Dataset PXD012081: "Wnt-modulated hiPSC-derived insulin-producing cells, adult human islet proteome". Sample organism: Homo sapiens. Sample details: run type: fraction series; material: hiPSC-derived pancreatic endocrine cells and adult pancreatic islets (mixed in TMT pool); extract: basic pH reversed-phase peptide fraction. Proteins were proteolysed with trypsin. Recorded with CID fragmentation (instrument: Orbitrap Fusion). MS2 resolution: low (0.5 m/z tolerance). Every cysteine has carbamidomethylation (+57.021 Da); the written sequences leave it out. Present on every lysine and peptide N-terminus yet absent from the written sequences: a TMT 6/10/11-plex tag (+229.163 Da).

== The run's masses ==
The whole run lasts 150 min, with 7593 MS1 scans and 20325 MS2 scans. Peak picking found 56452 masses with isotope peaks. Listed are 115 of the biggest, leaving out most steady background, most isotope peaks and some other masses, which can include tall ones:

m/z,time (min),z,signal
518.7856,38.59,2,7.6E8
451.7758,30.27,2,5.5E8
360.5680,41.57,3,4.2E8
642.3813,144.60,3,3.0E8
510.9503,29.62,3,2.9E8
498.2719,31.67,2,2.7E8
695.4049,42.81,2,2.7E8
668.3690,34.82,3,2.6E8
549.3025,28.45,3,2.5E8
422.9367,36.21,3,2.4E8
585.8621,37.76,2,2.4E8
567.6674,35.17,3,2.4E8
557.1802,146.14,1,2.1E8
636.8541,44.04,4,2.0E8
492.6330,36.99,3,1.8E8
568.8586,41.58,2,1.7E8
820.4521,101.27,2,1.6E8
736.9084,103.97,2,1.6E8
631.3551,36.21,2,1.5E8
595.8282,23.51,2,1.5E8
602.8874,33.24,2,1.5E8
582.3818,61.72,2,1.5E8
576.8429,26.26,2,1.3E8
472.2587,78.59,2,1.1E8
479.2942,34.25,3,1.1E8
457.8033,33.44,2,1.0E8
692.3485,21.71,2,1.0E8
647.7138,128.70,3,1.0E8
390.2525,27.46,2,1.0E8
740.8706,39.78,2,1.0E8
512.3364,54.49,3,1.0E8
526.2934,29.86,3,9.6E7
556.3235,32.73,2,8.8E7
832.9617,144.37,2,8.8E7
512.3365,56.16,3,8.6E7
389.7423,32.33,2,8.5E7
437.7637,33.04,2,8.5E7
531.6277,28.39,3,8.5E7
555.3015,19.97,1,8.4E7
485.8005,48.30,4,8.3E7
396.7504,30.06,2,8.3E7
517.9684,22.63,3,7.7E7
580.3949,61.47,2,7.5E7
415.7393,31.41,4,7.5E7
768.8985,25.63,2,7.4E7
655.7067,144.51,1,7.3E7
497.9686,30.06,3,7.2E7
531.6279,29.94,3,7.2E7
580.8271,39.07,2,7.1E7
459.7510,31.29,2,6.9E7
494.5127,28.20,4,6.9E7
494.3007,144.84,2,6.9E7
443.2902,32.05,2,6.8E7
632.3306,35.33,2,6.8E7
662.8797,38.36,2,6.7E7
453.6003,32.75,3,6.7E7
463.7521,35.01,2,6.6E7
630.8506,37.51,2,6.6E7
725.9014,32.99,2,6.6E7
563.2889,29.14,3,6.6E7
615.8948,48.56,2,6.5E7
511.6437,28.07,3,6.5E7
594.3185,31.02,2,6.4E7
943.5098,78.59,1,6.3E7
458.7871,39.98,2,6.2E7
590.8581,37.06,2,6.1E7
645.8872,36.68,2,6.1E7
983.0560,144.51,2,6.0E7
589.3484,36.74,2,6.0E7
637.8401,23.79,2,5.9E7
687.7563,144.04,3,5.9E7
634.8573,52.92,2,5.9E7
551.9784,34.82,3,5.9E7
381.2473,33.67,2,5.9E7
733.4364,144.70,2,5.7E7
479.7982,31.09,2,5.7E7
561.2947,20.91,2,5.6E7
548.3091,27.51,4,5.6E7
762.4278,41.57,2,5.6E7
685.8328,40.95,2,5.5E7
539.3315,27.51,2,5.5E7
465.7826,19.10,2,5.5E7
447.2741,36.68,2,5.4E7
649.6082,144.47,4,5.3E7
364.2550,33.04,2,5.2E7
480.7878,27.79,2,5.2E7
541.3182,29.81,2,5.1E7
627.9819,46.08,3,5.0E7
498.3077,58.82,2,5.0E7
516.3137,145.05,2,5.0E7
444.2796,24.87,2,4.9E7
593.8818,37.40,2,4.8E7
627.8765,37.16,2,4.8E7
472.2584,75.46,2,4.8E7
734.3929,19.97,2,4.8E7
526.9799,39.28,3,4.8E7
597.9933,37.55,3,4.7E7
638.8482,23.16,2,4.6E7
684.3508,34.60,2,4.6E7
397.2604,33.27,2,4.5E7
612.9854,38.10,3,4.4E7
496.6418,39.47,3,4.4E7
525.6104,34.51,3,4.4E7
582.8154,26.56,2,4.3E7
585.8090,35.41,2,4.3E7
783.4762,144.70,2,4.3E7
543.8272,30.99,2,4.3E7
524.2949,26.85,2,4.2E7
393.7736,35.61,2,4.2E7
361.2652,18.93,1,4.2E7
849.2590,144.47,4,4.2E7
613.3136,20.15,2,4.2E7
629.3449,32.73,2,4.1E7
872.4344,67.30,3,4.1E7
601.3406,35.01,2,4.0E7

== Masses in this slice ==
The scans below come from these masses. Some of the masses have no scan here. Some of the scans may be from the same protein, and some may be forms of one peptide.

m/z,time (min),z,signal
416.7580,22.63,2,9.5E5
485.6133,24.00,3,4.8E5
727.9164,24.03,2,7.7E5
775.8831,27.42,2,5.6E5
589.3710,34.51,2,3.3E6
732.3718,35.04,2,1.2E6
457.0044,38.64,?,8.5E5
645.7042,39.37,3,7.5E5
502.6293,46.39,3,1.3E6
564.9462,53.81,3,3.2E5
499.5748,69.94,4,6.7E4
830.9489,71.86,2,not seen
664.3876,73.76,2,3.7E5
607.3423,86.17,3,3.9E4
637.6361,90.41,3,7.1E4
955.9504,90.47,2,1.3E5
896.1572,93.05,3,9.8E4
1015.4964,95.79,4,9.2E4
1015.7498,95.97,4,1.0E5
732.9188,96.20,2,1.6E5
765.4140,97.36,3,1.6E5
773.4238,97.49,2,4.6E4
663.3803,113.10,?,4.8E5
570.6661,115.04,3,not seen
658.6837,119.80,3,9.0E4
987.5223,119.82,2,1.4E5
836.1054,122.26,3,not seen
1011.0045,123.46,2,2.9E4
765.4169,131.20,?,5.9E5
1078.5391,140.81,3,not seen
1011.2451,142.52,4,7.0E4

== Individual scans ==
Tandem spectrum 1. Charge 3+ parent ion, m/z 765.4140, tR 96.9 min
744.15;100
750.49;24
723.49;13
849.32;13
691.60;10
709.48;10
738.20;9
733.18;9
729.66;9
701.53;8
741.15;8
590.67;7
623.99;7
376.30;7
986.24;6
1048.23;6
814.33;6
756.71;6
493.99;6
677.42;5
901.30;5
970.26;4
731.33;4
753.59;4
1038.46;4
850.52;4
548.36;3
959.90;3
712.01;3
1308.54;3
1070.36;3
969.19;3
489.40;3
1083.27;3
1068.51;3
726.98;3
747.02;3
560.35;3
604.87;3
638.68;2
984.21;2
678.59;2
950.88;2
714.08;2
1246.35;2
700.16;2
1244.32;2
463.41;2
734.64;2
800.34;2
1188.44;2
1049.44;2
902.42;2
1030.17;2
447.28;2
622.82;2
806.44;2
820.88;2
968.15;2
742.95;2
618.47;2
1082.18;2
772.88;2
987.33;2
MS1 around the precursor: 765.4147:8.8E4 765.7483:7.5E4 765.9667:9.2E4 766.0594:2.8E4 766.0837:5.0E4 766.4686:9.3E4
Plausible peptides: {"EQTLISM[+15.9949]PYHVCTLK": "99%"}
Peak annotations:
mz,ion
489.40,y2
750.49,y4
849.32,y5
623.99,y8(2+)
741.15,y10(2+)
701.53,b4
814.33,b5
901.30,b6
1308.54,b9
723.49,b10(2+)
733.18,y4-NH3
902.42,b6+i

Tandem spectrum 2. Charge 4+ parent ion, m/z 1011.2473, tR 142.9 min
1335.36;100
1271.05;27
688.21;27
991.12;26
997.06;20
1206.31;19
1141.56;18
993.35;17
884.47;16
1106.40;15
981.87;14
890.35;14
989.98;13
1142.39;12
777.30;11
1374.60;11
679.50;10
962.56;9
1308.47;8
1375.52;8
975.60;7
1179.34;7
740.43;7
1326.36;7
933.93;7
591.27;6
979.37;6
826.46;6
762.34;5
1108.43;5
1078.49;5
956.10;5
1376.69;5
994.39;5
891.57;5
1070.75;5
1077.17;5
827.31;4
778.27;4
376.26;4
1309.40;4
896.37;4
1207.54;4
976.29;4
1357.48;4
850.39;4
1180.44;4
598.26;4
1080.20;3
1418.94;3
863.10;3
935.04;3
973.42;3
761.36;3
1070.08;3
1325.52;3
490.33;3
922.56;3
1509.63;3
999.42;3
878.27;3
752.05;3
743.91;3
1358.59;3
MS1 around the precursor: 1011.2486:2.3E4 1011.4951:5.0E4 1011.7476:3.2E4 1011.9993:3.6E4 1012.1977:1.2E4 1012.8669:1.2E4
Plausible peptides: {"QTMAEVFEKEQSICAAEEQPAEDGQGETNK": "99%"}
Peak annotations:
mz,ion
376.26,y1
490.33,y2
591.27,y3
777.30,y5
962.56,y7
1374.60,y11
688.21,y11(2+)
826.46,b10(2+)
890.35,b11(2+)
933.93,b12(2+)
1106.40,b15(2+)
1141.56,b16(2+)
1271.05,b18(2+)
1206.31,b17(2+) or y9
778.27,y5+i
1375.52,y11+i

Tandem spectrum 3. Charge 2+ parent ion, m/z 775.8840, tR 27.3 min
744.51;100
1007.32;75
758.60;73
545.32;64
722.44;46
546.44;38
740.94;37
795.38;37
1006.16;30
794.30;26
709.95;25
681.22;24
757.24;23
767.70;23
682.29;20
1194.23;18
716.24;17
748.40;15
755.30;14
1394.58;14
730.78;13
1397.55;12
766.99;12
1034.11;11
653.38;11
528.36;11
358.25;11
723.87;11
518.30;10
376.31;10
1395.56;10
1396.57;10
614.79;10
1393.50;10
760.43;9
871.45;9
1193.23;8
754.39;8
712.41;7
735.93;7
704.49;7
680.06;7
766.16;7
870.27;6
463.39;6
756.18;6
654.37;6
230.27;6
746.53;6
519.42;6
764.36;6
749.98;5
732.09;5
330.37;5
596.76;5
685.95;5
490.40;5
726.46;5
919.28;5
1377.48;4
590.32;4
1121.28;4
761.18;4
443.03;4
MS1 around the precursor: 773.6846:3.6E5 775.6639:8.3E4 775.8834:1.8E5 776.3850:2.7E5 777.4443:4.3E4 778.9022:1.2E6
Plausible peptides: {"QCYLPDNAQGR": "99%"}
Peak annotations:
mz,ion
545.32,y5
757.24,y7
870.27,y8
358.25,b1
518.30,b2
681.22,b3
794.30,b4
653.38,a3
766.99,parent-H2O(2+)

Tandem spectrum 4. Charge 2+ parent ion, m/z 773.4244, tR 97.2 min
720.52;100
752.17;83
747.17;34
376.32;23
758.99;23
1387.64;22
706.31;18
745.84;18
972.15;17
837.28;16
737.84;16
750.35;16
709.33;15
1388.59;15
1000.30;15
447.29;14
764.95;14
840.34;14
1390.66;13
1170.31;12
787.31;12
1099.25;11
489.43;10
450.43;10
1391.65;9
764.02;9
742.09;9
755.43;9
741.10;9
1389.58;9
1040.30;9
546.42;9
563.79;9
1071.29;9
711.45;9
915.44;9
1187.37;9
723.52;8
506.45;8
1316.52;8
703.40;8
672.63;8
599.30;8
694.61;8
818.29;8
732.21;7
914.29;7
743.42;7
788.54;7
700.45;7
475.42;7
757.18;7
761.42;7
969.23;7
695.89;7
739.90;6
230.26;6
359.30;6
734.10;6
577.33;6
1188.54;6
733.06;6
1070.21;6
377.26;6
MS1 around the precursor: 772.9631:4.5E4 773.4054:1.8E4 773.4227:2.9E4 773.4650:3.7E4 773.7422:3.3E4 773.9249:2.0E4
Plausible peptides: {"Q[+0.9840]FAEMYVAK": "99%"}
Peak annotations:
mz,ion
376.32,y1
447.29,y2
546.42,y3
709.33,y4
840.34,y5
969.23,y6
1040.30,y7
1187.37,y8
577.33,b3
706.31,b4
837.28,b5
1000.30,b6
1099.25,b7
377.26,y1+i
1188.54,y8+i

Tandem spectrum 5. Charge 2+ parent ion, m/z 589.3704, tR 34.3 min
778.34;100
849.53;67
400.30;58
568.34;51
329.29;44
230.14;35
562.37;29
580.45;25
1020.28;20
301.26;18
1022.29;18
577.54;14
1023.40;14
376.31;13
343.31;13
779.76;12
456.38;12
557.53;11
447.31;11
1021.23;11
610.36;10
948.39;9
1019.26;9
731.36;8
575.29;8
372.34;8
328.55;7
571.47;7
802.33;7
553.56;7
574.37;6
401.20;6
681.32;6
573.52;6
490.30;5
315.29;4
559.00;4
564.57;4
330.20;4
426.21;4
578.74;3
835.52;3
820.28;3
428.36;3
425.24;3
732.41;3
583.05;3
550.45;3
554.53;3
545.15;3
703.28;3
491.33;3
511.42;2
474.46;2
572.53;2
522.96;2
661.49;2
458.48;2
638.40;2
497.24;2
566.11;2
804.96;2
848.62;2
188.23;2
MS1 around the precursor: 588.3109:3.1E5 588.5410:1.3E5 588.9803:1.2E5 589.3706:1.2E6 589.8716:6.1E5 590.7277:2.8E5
Plausible peptides: {"VAPAYAK": "99%"}
Peak annotations:
mz,ion
376.31,y1
447.31,y2
610.36,y3
681.32,y4
778.34,y5
849.53,y6
425.24,y6(2+)
329.29,b1
400.30,b2
497.24,b3
568.34,b4
731.36,b5
802.33,b6
550.45,b4-H2O
301.26,a1
372.34,a2
580.45,parent-H2O(2+)
401.20,b2+i
732.41,b5+i

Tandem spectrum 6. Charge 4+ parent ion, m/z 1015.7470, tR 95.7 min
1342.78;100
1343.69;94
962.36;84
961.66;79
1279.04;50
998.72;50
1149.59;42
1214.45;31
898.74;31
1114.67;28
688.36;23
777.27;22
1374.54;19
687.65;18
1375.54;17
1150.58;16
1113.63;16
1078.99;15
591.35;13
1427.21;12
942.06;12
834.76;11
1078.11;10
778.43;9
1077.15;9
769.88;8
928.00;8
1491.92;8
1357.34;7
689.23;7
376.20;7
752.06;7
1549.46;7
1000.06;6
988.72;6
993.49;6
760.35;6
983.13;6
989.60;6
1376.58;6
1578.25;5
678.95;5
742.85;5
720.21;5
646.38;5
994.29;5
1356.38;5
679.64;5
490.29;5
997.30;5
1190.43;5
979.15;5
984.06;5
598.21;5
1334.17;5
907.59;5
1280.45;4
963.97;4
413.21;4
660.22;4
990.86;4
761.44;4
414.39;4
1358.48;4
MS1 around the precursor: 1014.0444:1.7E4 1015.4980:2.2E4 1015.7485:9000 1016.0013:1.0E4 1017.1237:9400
Plausible peptides: {"QTM[+15.9949]AEVFEKEQSICAAEEQPAEDGQGETNK with an M+2 precursor": "75%", "QTM[+15.9949]AEVFEKEQ[+0.9840]SICAAEEQPAEDGQGETNK with an M+1 precursor": "15%"}
The extra dalton could be deamidation or an isotope peak.
Peak annotations under the best match:
mz,ion
376.20,y1
490.29,y2
720.21,y4
777.27,y5
962.36,y7
1374.54,y11
687.65,y11(2+)
769.88,b9(2+)
834.76,b10(2+)
898.74,b11(2+)
942.06,b12(2+)
998.72,b13(2+)
1149.59,b16(2+)
1214.45,b17(2+)
1279.04,b18(2+)
1342.78,b19(2+)
760.35,y5-NH3
660.22,b4-NH3
591.35,y3 or b8(2+)
1078.99,b14(2+) or y25-H2O(3+)
761.44,y5-NH3+i
778.43,y5+i
1375.54,y11+i

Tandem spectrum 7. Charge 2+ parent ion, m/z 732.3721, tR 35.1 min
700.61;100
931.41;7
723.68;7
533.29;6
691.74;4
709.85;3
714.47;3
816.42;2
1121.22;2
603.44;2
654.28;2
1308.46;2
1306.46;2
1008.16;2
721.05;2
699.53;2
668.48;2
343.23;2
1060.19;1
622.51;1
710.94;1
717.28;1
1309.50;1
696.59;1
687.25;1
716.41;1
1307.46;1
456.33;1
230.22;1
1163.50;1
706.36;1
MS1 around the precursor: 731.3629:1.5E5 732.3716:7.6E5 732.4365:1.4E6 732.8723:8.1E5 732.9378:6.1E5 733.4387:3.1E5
Plausible peptides: {"LLCAEDEQTR": "90%"}
Peak annotations:
mz,ion
533.29,y4
1121.22,y9
816.42,b5
931.41,b6

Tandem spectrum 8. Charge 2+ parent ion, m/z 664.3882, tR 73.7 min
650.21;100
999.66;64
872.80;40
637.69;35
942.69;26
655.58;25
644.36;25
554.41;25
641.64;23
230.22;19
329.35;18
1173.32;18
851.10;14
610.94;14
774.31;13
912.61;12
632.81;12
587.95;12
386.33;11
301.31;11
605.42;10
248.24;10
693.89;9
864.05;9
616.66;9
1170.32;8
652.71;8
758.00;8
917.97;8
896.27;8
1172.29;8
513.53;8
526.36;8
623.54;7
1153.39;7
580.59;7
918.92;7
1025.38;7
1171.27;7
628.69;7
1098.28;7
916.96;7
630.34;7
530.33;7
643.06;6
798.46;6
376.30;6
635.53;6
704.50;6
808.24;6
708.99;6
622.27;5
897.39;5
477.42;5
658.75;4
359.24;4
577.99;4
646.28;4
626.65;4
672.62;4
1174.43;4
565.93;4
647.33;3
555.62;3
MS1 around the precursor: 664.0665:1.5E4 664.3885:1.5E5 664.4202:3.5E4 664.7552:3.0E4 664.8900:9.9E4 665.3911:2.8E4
Plausible peptides: {"VGPAPFNLQR": "99%"}
Peak annotations:
mz,ion
530.33,y4
942.69,y8
999.66,y9
329.35,b1
386.33,b2
554.41,b4
798.46,b6
912.61,b7
301.31,a1
526.36,a4
623.54,a5
655.58,parent-H2O(2+)

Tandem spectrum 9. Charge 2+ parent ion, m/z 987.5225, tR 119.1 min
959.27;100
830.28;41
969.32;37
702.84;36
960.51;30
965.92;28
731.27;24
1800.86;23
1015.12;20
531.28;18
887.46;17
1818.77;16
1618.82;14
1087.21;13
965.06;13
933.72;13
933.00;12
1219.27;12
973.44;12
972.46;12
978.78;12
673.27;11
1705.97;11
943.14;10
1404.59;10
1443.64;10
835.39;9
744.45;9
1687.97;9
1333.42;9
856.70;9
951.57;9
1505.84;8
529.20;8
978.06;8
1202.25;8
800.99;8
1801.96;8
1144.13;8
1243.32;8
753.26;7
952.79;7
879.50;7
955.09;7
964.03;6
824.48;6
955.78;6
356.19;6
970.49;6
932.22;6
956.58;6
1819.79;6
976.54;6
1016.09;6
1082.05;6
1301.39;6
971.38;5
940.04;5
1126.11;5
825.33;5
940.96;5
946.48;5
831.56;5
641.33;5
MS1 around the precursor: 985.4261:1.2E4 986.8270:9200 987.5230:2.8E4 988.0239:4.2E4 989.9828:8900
Plausible peptides: {"VSDTVVEPYNATLSIH": "99%"}
Peak annotations:
mz,ion
356.19,y3
641.33,y6
1015.12,y9
1243.32,y11
1443.64,y13
531.28,b3
731.27,b5
830.28,b6
959.27,b7
1219.27,b9
1333.42,b10
1404.59,b11
1505.84,b12
1618.82,b13
1705.97,b14
1818.77,b15
1800.86,b15-H2O
1016.09,y9+i
1801.96,b15-H2O+i
1819.79,b15+i

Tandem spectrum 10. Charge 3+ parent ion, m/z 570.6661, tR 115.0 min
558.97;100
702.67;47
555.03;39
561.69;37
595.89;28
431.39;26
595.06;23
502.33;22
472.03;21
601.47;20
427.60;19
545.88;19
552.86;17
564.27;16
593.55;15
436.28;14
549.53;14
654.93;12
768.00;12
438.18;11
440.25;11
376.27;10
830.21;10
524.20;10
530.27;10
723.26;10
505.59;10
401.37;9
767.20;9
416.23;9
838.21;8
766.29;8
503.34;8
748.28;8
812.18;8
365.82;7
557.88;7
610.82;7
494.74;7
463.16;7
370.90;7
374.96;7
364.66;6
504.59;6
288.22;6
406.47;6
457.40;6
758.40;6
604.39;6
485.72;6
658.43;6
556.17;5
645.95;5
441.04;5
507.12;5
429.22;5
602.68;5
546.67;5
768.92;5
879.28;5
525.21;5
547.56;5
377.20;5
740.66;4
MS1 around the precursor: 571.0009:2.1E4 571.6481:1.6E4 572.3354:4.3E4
Plausible peptides: {"QAYSSLQTVTLLR with an M+1 precursor": "99%"}
Peak annotations:
mz,ion
288.22,y2
401.37,y3
502.33,y4
601.47,y5
416.23,y7(2+)
558.97,y10(2+)
429.22,b2
766.29,b5
440.25,b6(2+)
555.03,b8(2+)
604.39,b9(2+)
654.93,b10(2+)
768.00,b12(2+)
431.39,b6-H2O(2+)
545.88,b8-H2O(2+)
702.67,y6 or b11-H2O(2+)
503.34,y4+i

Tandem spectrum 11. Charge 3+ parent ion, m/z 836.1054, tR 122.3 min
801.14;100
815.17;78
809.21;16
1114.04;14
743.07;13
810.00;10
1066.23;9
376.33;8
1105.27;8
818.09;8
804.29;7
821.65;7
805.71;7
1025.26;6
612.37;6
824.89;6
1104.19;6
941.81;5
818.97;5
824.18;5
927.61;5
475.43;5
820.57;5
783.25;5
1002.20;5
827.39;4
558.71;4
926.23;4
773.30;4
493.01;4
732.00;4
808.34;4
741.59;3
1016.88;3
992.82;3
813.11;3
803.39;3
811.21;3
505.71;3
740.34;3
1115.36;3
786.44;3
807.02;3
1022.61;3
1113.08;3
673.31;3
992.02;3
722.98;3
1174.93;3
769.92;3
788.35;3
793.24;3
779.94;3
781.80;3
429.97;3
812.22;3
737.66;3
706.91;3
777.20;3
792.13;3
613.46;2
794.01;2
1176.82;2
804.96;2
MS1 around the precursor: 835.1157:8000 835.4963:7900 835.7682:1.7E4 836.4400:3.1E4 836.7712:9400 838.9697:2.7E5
Plausible peptides: {"VEGPSEYIM[+15.9949]ETVDAQHVK": "90%"}
Peak annotations:
mz,ion
376.33,y1
475.43,y2
740.34,y4
1066.23,b17(2+)

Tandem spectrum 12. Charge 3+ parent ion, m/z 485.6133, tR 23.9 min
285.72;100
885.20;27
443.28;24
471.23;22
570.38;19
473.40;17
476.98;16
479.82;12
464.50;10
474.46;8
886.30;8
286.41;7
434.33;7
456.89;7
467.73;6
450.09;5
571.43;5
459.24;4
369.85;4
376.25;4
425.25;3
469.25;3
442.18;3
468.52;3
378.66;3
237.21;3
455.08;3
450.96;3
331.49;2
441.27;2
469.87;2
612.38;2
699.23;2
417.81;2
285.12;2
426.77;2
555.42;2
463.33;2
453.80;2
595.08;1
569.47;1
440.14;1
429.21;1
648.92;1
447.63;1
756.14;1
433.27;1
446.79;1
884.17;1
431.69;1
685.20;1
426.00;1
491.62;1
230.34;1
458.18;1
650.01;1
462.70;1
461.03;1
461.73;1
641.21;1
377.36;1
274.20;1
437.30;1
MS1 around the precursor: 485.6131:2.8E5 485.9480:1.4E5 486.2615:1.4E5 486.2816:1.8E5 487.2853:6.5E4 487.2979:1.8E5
Plausible peptides: {"TPPSSGEPPK": "99%"}
Peak annotations:
mz,ion
376.25,y1
473.40,y2
237.21,y2(2+)
570.38,y3
285.72,y3(2+)
612.38,b4
885.20,b7
443.28,b7(2+)
434.33,b7-H2O(2+)
479.82,parent-H2O(3+)
377.36,y1+i
571.43,y3+i
886.30,b7+i

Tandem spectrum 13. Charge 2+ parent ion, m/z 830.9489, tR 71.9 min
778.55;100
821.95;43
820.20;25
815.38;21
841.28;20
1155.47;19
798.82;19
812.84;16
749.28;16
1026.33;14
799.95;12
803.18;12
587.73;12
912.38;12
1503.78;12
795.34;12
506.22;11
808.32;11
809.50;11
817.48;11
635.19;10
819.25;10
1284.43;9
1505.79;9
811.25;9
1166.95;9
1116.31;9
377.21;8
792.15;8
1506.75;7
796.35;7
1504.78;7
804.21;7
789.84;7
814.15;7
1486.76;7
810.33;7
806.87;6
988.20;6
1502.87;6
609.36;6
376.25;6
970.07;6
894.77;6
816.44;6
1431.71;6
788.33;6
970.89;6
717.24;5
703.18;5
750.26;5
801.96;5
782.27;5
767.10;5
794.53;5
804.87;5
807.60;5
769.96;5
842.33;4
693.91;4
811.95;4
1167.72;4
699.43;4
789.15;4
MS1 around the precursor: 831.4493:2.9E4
Plausible peptides: {"FEENAPAQSIGIR": "99%"}
Peak annotations:
mz,ion
841.28,y8
912.38,y9
1026.33,y10
1155.47,y11
1284.43,y12
377.21,b1
506.22,b2
635.19,b3
749.28,b4
820.20,b5
988.20,b7
1116.31,b8
1486.76,b12
803.18,b5-NH3
792.15,a5
821.95,parent-H2O(2+)
750.26,b4+i
804.21,b5-NH3+i
842.33,y8+i

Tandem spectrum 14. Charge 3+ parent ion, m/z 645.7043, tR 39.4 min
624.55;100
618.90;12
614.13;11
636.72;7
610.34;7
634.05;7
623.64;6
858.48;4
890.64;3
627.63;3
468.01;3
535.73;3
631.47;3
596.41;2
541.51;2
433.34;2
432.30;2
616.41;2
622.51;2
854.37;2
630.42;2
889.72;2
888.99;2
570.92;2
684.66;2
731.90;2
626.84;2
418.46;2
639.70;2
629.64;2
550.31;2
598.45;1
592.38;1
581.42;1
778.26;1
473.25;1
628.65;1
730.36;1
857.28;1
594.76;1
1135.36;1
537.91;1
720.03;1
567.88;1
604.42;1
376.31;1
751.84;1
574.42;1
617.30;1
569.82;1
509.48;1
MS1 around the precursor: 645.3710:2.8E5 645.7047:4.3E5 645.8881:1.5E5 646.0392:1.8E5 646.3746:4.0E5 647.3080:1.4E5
Plausible peptides: {"KIYAM[+15.9949]GGGSYGK": "90%"}
Peak annotations:
mz,ion
433.34,y2
596.41,y3
432.30,b3(2+)
468.01,b4(2+)
541.51,b5(2+)

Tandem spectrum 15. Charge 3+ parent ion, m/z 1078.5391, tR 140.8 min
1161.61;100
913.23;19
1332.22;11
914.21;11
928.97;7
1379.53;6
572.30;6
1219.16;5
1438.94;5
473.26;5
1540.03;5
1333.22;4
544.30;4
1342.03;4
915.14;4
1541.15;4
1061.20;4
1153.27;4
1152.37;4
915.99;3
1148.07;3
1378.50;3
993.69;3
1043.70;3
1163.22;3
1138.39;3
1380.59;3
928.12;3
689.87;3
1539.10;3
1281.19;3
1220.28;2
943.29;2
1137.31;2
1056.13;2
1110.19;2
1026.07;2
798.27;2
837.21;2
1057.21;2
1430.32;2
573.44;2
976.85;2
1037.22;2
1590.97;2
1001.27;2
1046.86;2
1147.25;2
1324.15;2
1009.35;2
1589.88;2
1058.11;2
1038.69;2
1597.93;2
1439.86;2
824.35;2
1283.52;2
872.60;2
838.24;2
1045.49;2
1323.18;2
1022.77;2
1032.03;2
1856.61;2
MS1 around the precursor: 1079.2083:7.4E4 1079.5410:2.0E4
Plausible peptides: {"ENVPEN[+0.9840]SRPATGYPLPPQIFNESQYR": "15%", "ENVPENSRPATGYPLPPQIFN[+0.9840]ESQYR": "10%", "ENVPENSRPATGYPLPPQ[+0.9840]IFNESQYR": "5%"}
Localization is not certain.
Peak annotations under the best match:
mz,ion
943.29,y7
1378.50,y11
689.87,y11(2+)
473.26,b2
572.30,b3
798.27,b5
913.23,b6
976.85,b16(2+)
1138.39,b8-H2O
544.30,a3
573.44,b3+i
914.21,b6+i

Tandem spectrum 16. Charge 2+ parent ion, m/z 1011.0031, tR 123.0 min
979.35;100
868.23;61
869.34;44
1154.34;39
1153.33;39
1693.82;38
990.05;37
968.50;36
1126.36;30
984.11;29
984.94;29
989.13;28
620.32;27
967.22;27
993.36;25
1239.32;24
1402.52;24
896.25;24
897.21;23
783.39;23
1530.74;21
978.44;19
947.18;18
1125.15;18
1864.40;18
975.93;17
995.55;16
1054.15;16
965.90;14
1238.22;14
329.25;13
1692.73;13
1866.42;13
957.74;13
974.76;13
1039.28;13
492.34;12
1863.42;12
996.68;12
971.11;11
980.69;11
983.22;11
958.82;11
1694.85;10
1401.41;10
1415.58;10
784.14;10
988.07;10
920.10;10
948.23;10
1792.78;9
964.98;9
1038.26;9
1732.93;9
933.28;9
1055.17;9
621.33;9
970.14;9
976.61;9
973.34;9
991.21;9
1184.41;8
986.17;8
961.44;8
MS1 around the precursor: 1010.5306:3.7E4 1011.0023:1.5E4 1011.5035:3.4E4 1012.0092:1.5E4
Plausible peptides: {"VYQYLAADCTSTFPR": "99%"}
Peak annotations:
mz,ion
868.23,y7
983.22,y8
1054.15,y9
1125.15,y10
1238.22,y11
1401.41,y12
1692.73,y14
329.25,b1
620.32,b3
783.39,b4
896.25,b5
967.22,b6
1038.26,b7
1153.33,b8
492.34,y8(2+) or b2
621.33,b3+i
869.34,y7+i
1055.17,y9+i

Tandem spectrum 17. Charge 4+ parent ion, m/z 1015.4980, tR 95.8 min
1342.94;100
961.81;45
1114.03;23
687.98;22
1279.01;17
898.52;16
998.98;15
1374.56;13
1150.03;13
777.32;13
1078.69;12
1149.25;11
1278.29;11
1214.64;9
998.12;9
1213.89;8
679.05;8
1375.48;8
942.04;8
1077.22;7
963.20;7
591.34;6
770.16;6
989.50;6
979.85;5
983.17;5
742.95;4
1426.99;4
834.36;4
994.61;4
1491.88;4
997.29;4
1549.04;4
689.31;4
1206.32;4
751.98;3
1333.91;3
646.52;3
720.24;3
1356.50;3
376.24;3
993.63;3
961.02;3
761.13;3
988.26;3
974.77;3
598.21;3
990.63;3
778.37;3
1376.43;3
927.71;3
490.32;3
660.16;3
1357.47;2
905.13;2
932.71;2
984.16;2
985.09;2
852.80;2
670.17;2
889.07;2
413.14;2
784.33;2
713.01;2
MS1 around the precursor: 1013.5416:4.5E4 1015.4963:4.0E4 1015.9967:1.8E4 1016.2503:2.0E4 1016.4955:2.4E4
Plausible peptides: {"QTM[+15.9949]AEVFEKEQSICAAEEQPAEDGQGETNK with an M+1 precursor": "98%"}
Peak annotations:
mz,ion
376.24,y1
490.32,y2
591.34,y3
720.24,y4
777.32,y5
1374.56,y11
687.98,y11(2+)
834.36,b10(2+)
898.52,b11(2+)
942.04,b12(2+)
998.98,b13(2+)
1078.69,b14(2+)
1114.03,b15(2+)
1150.03,b16(2+)
1213.89,b17(2+)
1279.01,b18(2+)
1342.94,b19(2+)
1356.50,y11-H2O
660.16,b4-NH3
778.37,y5+i
1357.47,y11-H2O+i
1375.48,y11+i

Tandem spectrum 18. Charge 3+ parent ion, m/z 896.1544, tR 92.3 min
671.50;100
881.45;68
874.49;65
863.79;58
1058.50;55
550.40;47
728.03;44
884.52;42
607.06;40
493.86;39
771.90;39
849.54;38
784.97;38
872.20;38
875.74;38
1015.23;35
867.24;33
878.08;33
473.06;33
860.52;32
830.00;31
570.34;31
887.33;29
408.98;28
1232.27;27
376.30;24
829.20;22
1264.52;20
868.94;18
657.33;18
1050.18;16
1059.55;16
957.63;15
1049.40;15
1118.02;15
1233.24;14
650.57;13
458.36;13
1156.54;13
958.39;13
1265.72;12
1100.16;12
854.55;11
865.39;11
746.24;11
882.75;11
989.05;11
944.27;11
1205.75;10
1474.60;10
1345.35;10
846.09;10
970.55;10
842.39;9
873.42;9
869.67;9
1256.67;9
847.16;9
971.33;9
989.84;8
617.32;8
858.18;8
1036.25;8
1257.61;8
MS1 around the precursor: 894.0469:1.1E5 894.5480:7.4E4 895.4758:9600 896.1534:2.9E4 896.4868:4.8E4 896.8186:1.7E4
Plausible peptides: {"NKDVAIIELNENEENQVTR": "99%"}
Peak annotations:
mz,ion
617.32,y5
746.24,y6
1474.60,y12
408.98,b3(2+)
458.36,b4(2+)
493.86,b5(2+)
550.40,b6(2+)
607.06,b7(2+)
671.50,b8(2+)
728.03,b9(2+)
784.97,b10(2+)
849.54,b11(2+)
1156.54,b16(2+)
1256.67,b18(2+)

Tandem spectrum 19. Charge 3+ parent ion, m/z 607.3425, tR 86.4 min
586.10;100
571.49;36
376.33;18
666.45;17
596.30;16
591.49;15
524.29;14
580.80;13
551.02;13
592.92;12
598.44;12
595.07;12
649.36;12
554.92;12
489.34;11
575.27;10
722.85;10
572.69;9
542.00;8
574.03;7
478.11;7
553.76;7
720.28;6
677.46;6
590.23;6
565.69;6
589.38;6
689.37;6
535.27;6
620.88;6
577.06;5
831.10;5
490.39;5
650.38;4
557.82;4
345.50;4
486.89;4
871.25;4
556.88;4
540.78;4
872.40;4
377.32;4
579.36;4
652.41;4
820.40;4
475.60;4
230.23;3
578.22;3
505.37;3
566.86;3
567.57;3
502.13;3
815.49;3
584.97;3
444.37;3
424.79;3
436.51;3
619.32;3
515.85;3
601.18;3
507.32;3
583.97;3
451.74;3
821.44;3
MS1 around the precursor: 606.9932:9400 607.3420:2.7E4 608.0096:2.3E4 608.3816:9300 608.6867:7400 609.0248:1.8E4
Plausible peptides: {"HLDYITQACLK": "99%"}
Peak annotations:
mz,ion
376.33,y1
489.34,y2
649.36,y3
720.28,y4
424.79,y5(2+)
595.07,b3
551.02,b7(2+)
586.10,b8(2+)
666.45,b9(2+)
722.85,b10(2+)
542.00,b7-H2O(2+)
377.32,y1+i
490.39,y2+i
650.38,y3+i

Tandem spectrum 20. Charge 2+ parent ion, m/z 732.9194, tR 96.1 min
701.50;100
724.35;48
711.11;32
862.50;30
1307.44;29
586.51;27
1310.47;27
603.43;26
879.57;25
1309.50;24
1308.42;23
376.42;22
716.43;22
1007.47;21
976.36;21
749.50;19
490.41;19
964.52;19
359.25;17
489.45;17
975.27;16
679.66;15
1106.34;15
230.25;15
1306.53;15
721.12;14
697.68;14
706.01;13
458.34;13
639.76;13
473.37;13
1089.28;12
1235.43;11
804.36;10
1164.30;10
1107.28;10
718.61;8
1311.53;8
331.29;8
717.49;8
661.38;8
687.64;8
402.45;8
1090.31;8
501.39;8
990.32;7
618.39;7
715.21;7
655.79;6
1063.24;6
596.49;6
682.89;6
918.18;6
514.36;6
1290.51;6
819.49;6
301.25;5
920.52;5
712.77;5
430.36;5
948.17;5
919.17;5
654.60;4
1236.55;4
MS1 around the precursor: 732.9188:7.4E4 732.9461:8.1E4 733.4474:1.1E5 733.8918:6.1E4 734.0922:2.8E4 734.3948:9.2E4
Plausible peptides: {"ATVCWELK": "99%"}
Peak annotations:
mz,ion
376.42,y1
489.45,y2
618.39,y3
804.36,y4
964.52,y5
301.25,b1
402.45,b2
501.39,b3
661.38,b4
976.36,b6
359.25,y1-NH3
473.37,a3
819.49,a5
724.35,parent-H2O(2+)

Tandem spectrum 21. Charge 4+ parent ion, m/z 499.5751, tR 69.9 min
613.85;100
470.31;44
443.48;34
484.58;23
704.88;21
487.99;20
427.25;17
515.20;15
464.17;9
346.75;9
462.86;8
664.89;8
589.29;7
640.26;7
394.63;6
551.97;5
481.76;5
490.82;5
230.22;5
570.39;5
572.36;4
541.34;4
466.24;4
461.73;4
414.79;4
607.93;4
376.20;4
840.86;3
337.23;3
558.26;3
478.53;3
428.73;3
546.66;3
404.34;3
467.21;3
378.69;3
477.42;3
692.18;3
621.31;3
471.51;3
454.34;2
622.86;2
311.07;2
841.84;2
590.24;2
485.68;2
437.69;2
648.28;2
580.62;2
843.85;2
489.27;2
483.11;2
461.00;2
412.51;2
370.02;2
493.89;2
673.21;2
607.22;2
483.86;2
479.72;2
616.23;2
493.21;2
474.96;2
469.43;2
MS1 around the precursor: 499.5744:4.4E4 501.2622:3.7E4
Plausible peptides: {"LKGVGDSFKK": "80%"}
Peak annotations:
mz,ion
376.20,y1
484.58,y4(2+)
570.39,y6(2+)
515.20,b6(2+)

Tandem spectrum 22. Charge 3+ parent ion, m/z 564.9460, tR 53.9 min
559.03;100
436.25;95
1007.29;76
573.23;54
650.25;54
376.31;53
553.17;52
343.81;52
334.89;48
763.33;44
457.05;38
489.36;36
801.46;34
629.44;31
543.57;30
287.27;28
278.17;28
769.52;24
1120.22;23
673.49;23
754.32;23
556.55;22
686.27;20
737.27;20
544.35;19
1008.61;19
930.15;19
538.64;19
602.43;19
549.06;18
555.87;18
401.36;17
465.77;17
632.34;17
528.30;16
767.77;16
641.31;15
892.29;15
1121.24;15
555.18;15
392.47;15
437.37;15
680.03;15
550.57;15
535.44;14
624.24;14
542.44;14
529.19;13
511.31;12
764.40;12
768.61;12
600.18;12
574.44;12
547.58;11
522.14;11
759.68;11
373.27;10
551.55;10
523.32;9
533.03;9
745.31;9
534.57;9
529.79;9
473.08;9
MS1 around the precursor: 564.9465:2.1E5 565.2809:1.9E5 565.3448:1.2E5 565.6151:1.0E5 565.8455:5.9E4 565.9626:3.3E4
Plausible peptides: {"FGESIEDLHTCR": "99%"}
Peak annotations:
mz,ion
334.89,y2
436.25,y3
573.23,y4
287.27,y4(2+)
686.27,y5
343.81,y5(2+)
801.46,y6
401.36,y6(2+)
930.15,y7
465.77,y7(2+)
522.14,y8(2+)
650.25,b4
763.33,b5
892.29,b6
1007.29,b7
629.44,b9(2+)
680.03,b10(2+)
759.68,b11(2+)
555.18,y4-H2O
632.34,b4-H2O
745.31,b5-H2O
559.03,parent-H2O(3+)
437.37,y3+i
764.40,b5+i

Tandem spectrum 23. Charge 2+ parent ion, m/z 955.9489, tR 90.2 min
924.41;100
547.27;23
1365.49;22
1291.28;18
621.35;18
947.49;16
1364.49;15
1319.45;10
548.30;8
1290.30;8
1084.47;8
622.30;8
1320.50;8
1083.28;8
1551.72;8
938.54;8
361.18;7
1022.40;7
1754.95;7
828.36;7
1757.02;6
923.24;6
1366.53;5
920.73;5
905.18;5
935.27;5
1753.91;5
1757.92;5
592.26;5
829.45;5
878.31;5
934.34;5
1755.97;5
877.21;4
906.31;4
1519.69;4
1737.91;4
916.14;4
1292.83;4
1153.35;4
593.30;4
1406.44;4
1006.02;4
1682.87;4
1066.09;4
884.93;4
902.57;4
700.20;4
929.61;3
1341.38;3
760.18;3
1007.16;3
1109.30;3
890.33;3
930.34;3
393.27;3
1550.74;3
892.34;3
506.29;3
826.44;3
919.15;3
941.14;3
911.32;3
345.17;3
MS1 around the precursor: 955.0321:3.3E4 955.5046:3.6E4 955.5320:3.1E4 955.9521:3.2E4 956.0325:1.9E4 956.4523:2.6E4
Plausible peptides: {"YLDNGLCSPDGEWR": "90%"}
Peak annotations:
mz,ion
361.18,y2
547.27,y4
393.27,b1
506.29,b2
621.35,b3
1364.49,b10
1550.74,b12
828.36,y7-H2O
548.30,y4+i
622.30,b3+i

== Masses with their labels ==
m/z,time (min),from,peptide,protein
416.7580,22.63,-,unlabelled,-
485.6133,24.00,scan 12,TPPSSGEPPK,MAPT
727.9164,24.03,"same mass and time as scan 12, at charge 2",TPPSSGEPPK,MAPT
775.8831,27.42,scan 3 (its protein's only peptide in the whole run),QCYLPDNAQGR,DTX2 (rests on one peptide)
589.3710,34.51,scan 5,VAPAYAK,NPR3
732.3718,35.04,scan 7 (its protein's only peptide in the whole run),LLCAEDEQTR,GRB10 (rests on one peptide)
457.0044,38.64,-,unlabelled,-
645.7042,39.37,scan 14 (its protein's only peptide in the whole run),KIYAM[+15.9949]GGGSYGK,GAN (rests on one peptide)
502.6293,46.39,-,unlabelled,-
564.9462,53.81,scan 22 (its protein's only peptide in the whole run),FGESIEDLHTCR,PIGX (rests on one peptide)
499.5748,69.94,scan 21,LKGVGDSFKK (uncertain),"HYOU1, if the peptide is right"
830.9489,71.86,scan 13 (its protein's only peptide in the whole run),FEENAPAQSIGIR,MICAL3 (rests on one peptide)
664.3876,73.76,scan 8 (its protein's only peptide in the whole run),VGPAPFNLQR,SALL4 (rests on one peptide)
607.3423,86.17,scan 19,HLDYITQACLK,BAZ2B
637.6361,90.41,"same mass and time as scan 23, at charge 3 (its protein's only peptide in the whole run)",YLDNGLCSPDGEWR,IDUA (rests on one peptide)
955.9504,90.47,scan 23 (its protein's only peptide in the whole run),YLDNGLCSPDGEWR,IDUA (rests on one peptide)
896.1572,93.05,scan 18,NKDVAIIELNENEENQVTR,BAZ2B
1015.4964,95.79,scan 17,QTM[+15.9949]AEVFEKEQSICAAEEQPAEDGQGETNK with an M+1 precursor,SEC63
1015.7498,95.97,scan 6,QTM[+15.9949]AEVFEKEQSICAAEEQPAEDGQGETNK with an M+2 precursor (uncertain),SEC63
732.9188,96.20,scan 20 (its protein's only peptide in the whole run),ATVCWELK,ELP6 (rests on one peptide)
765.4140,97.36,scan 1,EQTLISM[+15.9949]PYHVCTLK,SEC63
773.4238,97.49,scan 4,Q[+0.9840]FAEMYVAK,EEF2
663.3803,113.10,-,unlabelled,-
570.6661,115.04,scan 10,QAYSSLQTVTLLR with an M+1 precursor,NPR3
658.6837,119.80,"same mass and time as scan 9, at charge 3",VSDTVVEPYNATLSIH,TUBB3
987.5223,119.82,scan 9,VSDTVVEPYNATLSIH,TUBB3
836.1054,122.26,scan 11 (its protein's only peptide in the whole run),VEGPSEYIM[+15.9949]ETVDAQHVK,SH2B1 (rests on one peptide)
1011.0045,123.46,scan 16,VYQYLAADCTSTFPR,LAMB3
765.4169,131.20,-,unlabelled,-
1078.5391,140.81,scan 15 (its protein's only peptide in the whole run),ENVPEN[+0.9840]SRPATGYPLPPQIFNESQYR (only a guess),"SH3BGRL, if the peptide is right (rests on one peptide)"
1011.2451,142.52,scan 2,QTMAEVFEKEQSICAAEEQPAEDGQGETNK,SEC63

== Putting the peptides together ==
- Scans 1, 2, 6 and 17: 2 peptides of Translocation protein SEC63 homolog (SEC63, Q9UGP8). These scans cover residues 477-506 and 660-674 of its 760 residues.
- Scans 5 and 10: 2 peptides of Atrial natriuretic peptide receptor 3 (NPR3, P17342). These scans cover residues 177-183 and 314-326 of its 541 residues.
- Scans 18 and 19: 2 peptides of Bromodomain adjacent to zinc finger domain protein 2B (BAZ2B, Q9UIF8). These scans cover residues 1751-1780 of its 2168 residues.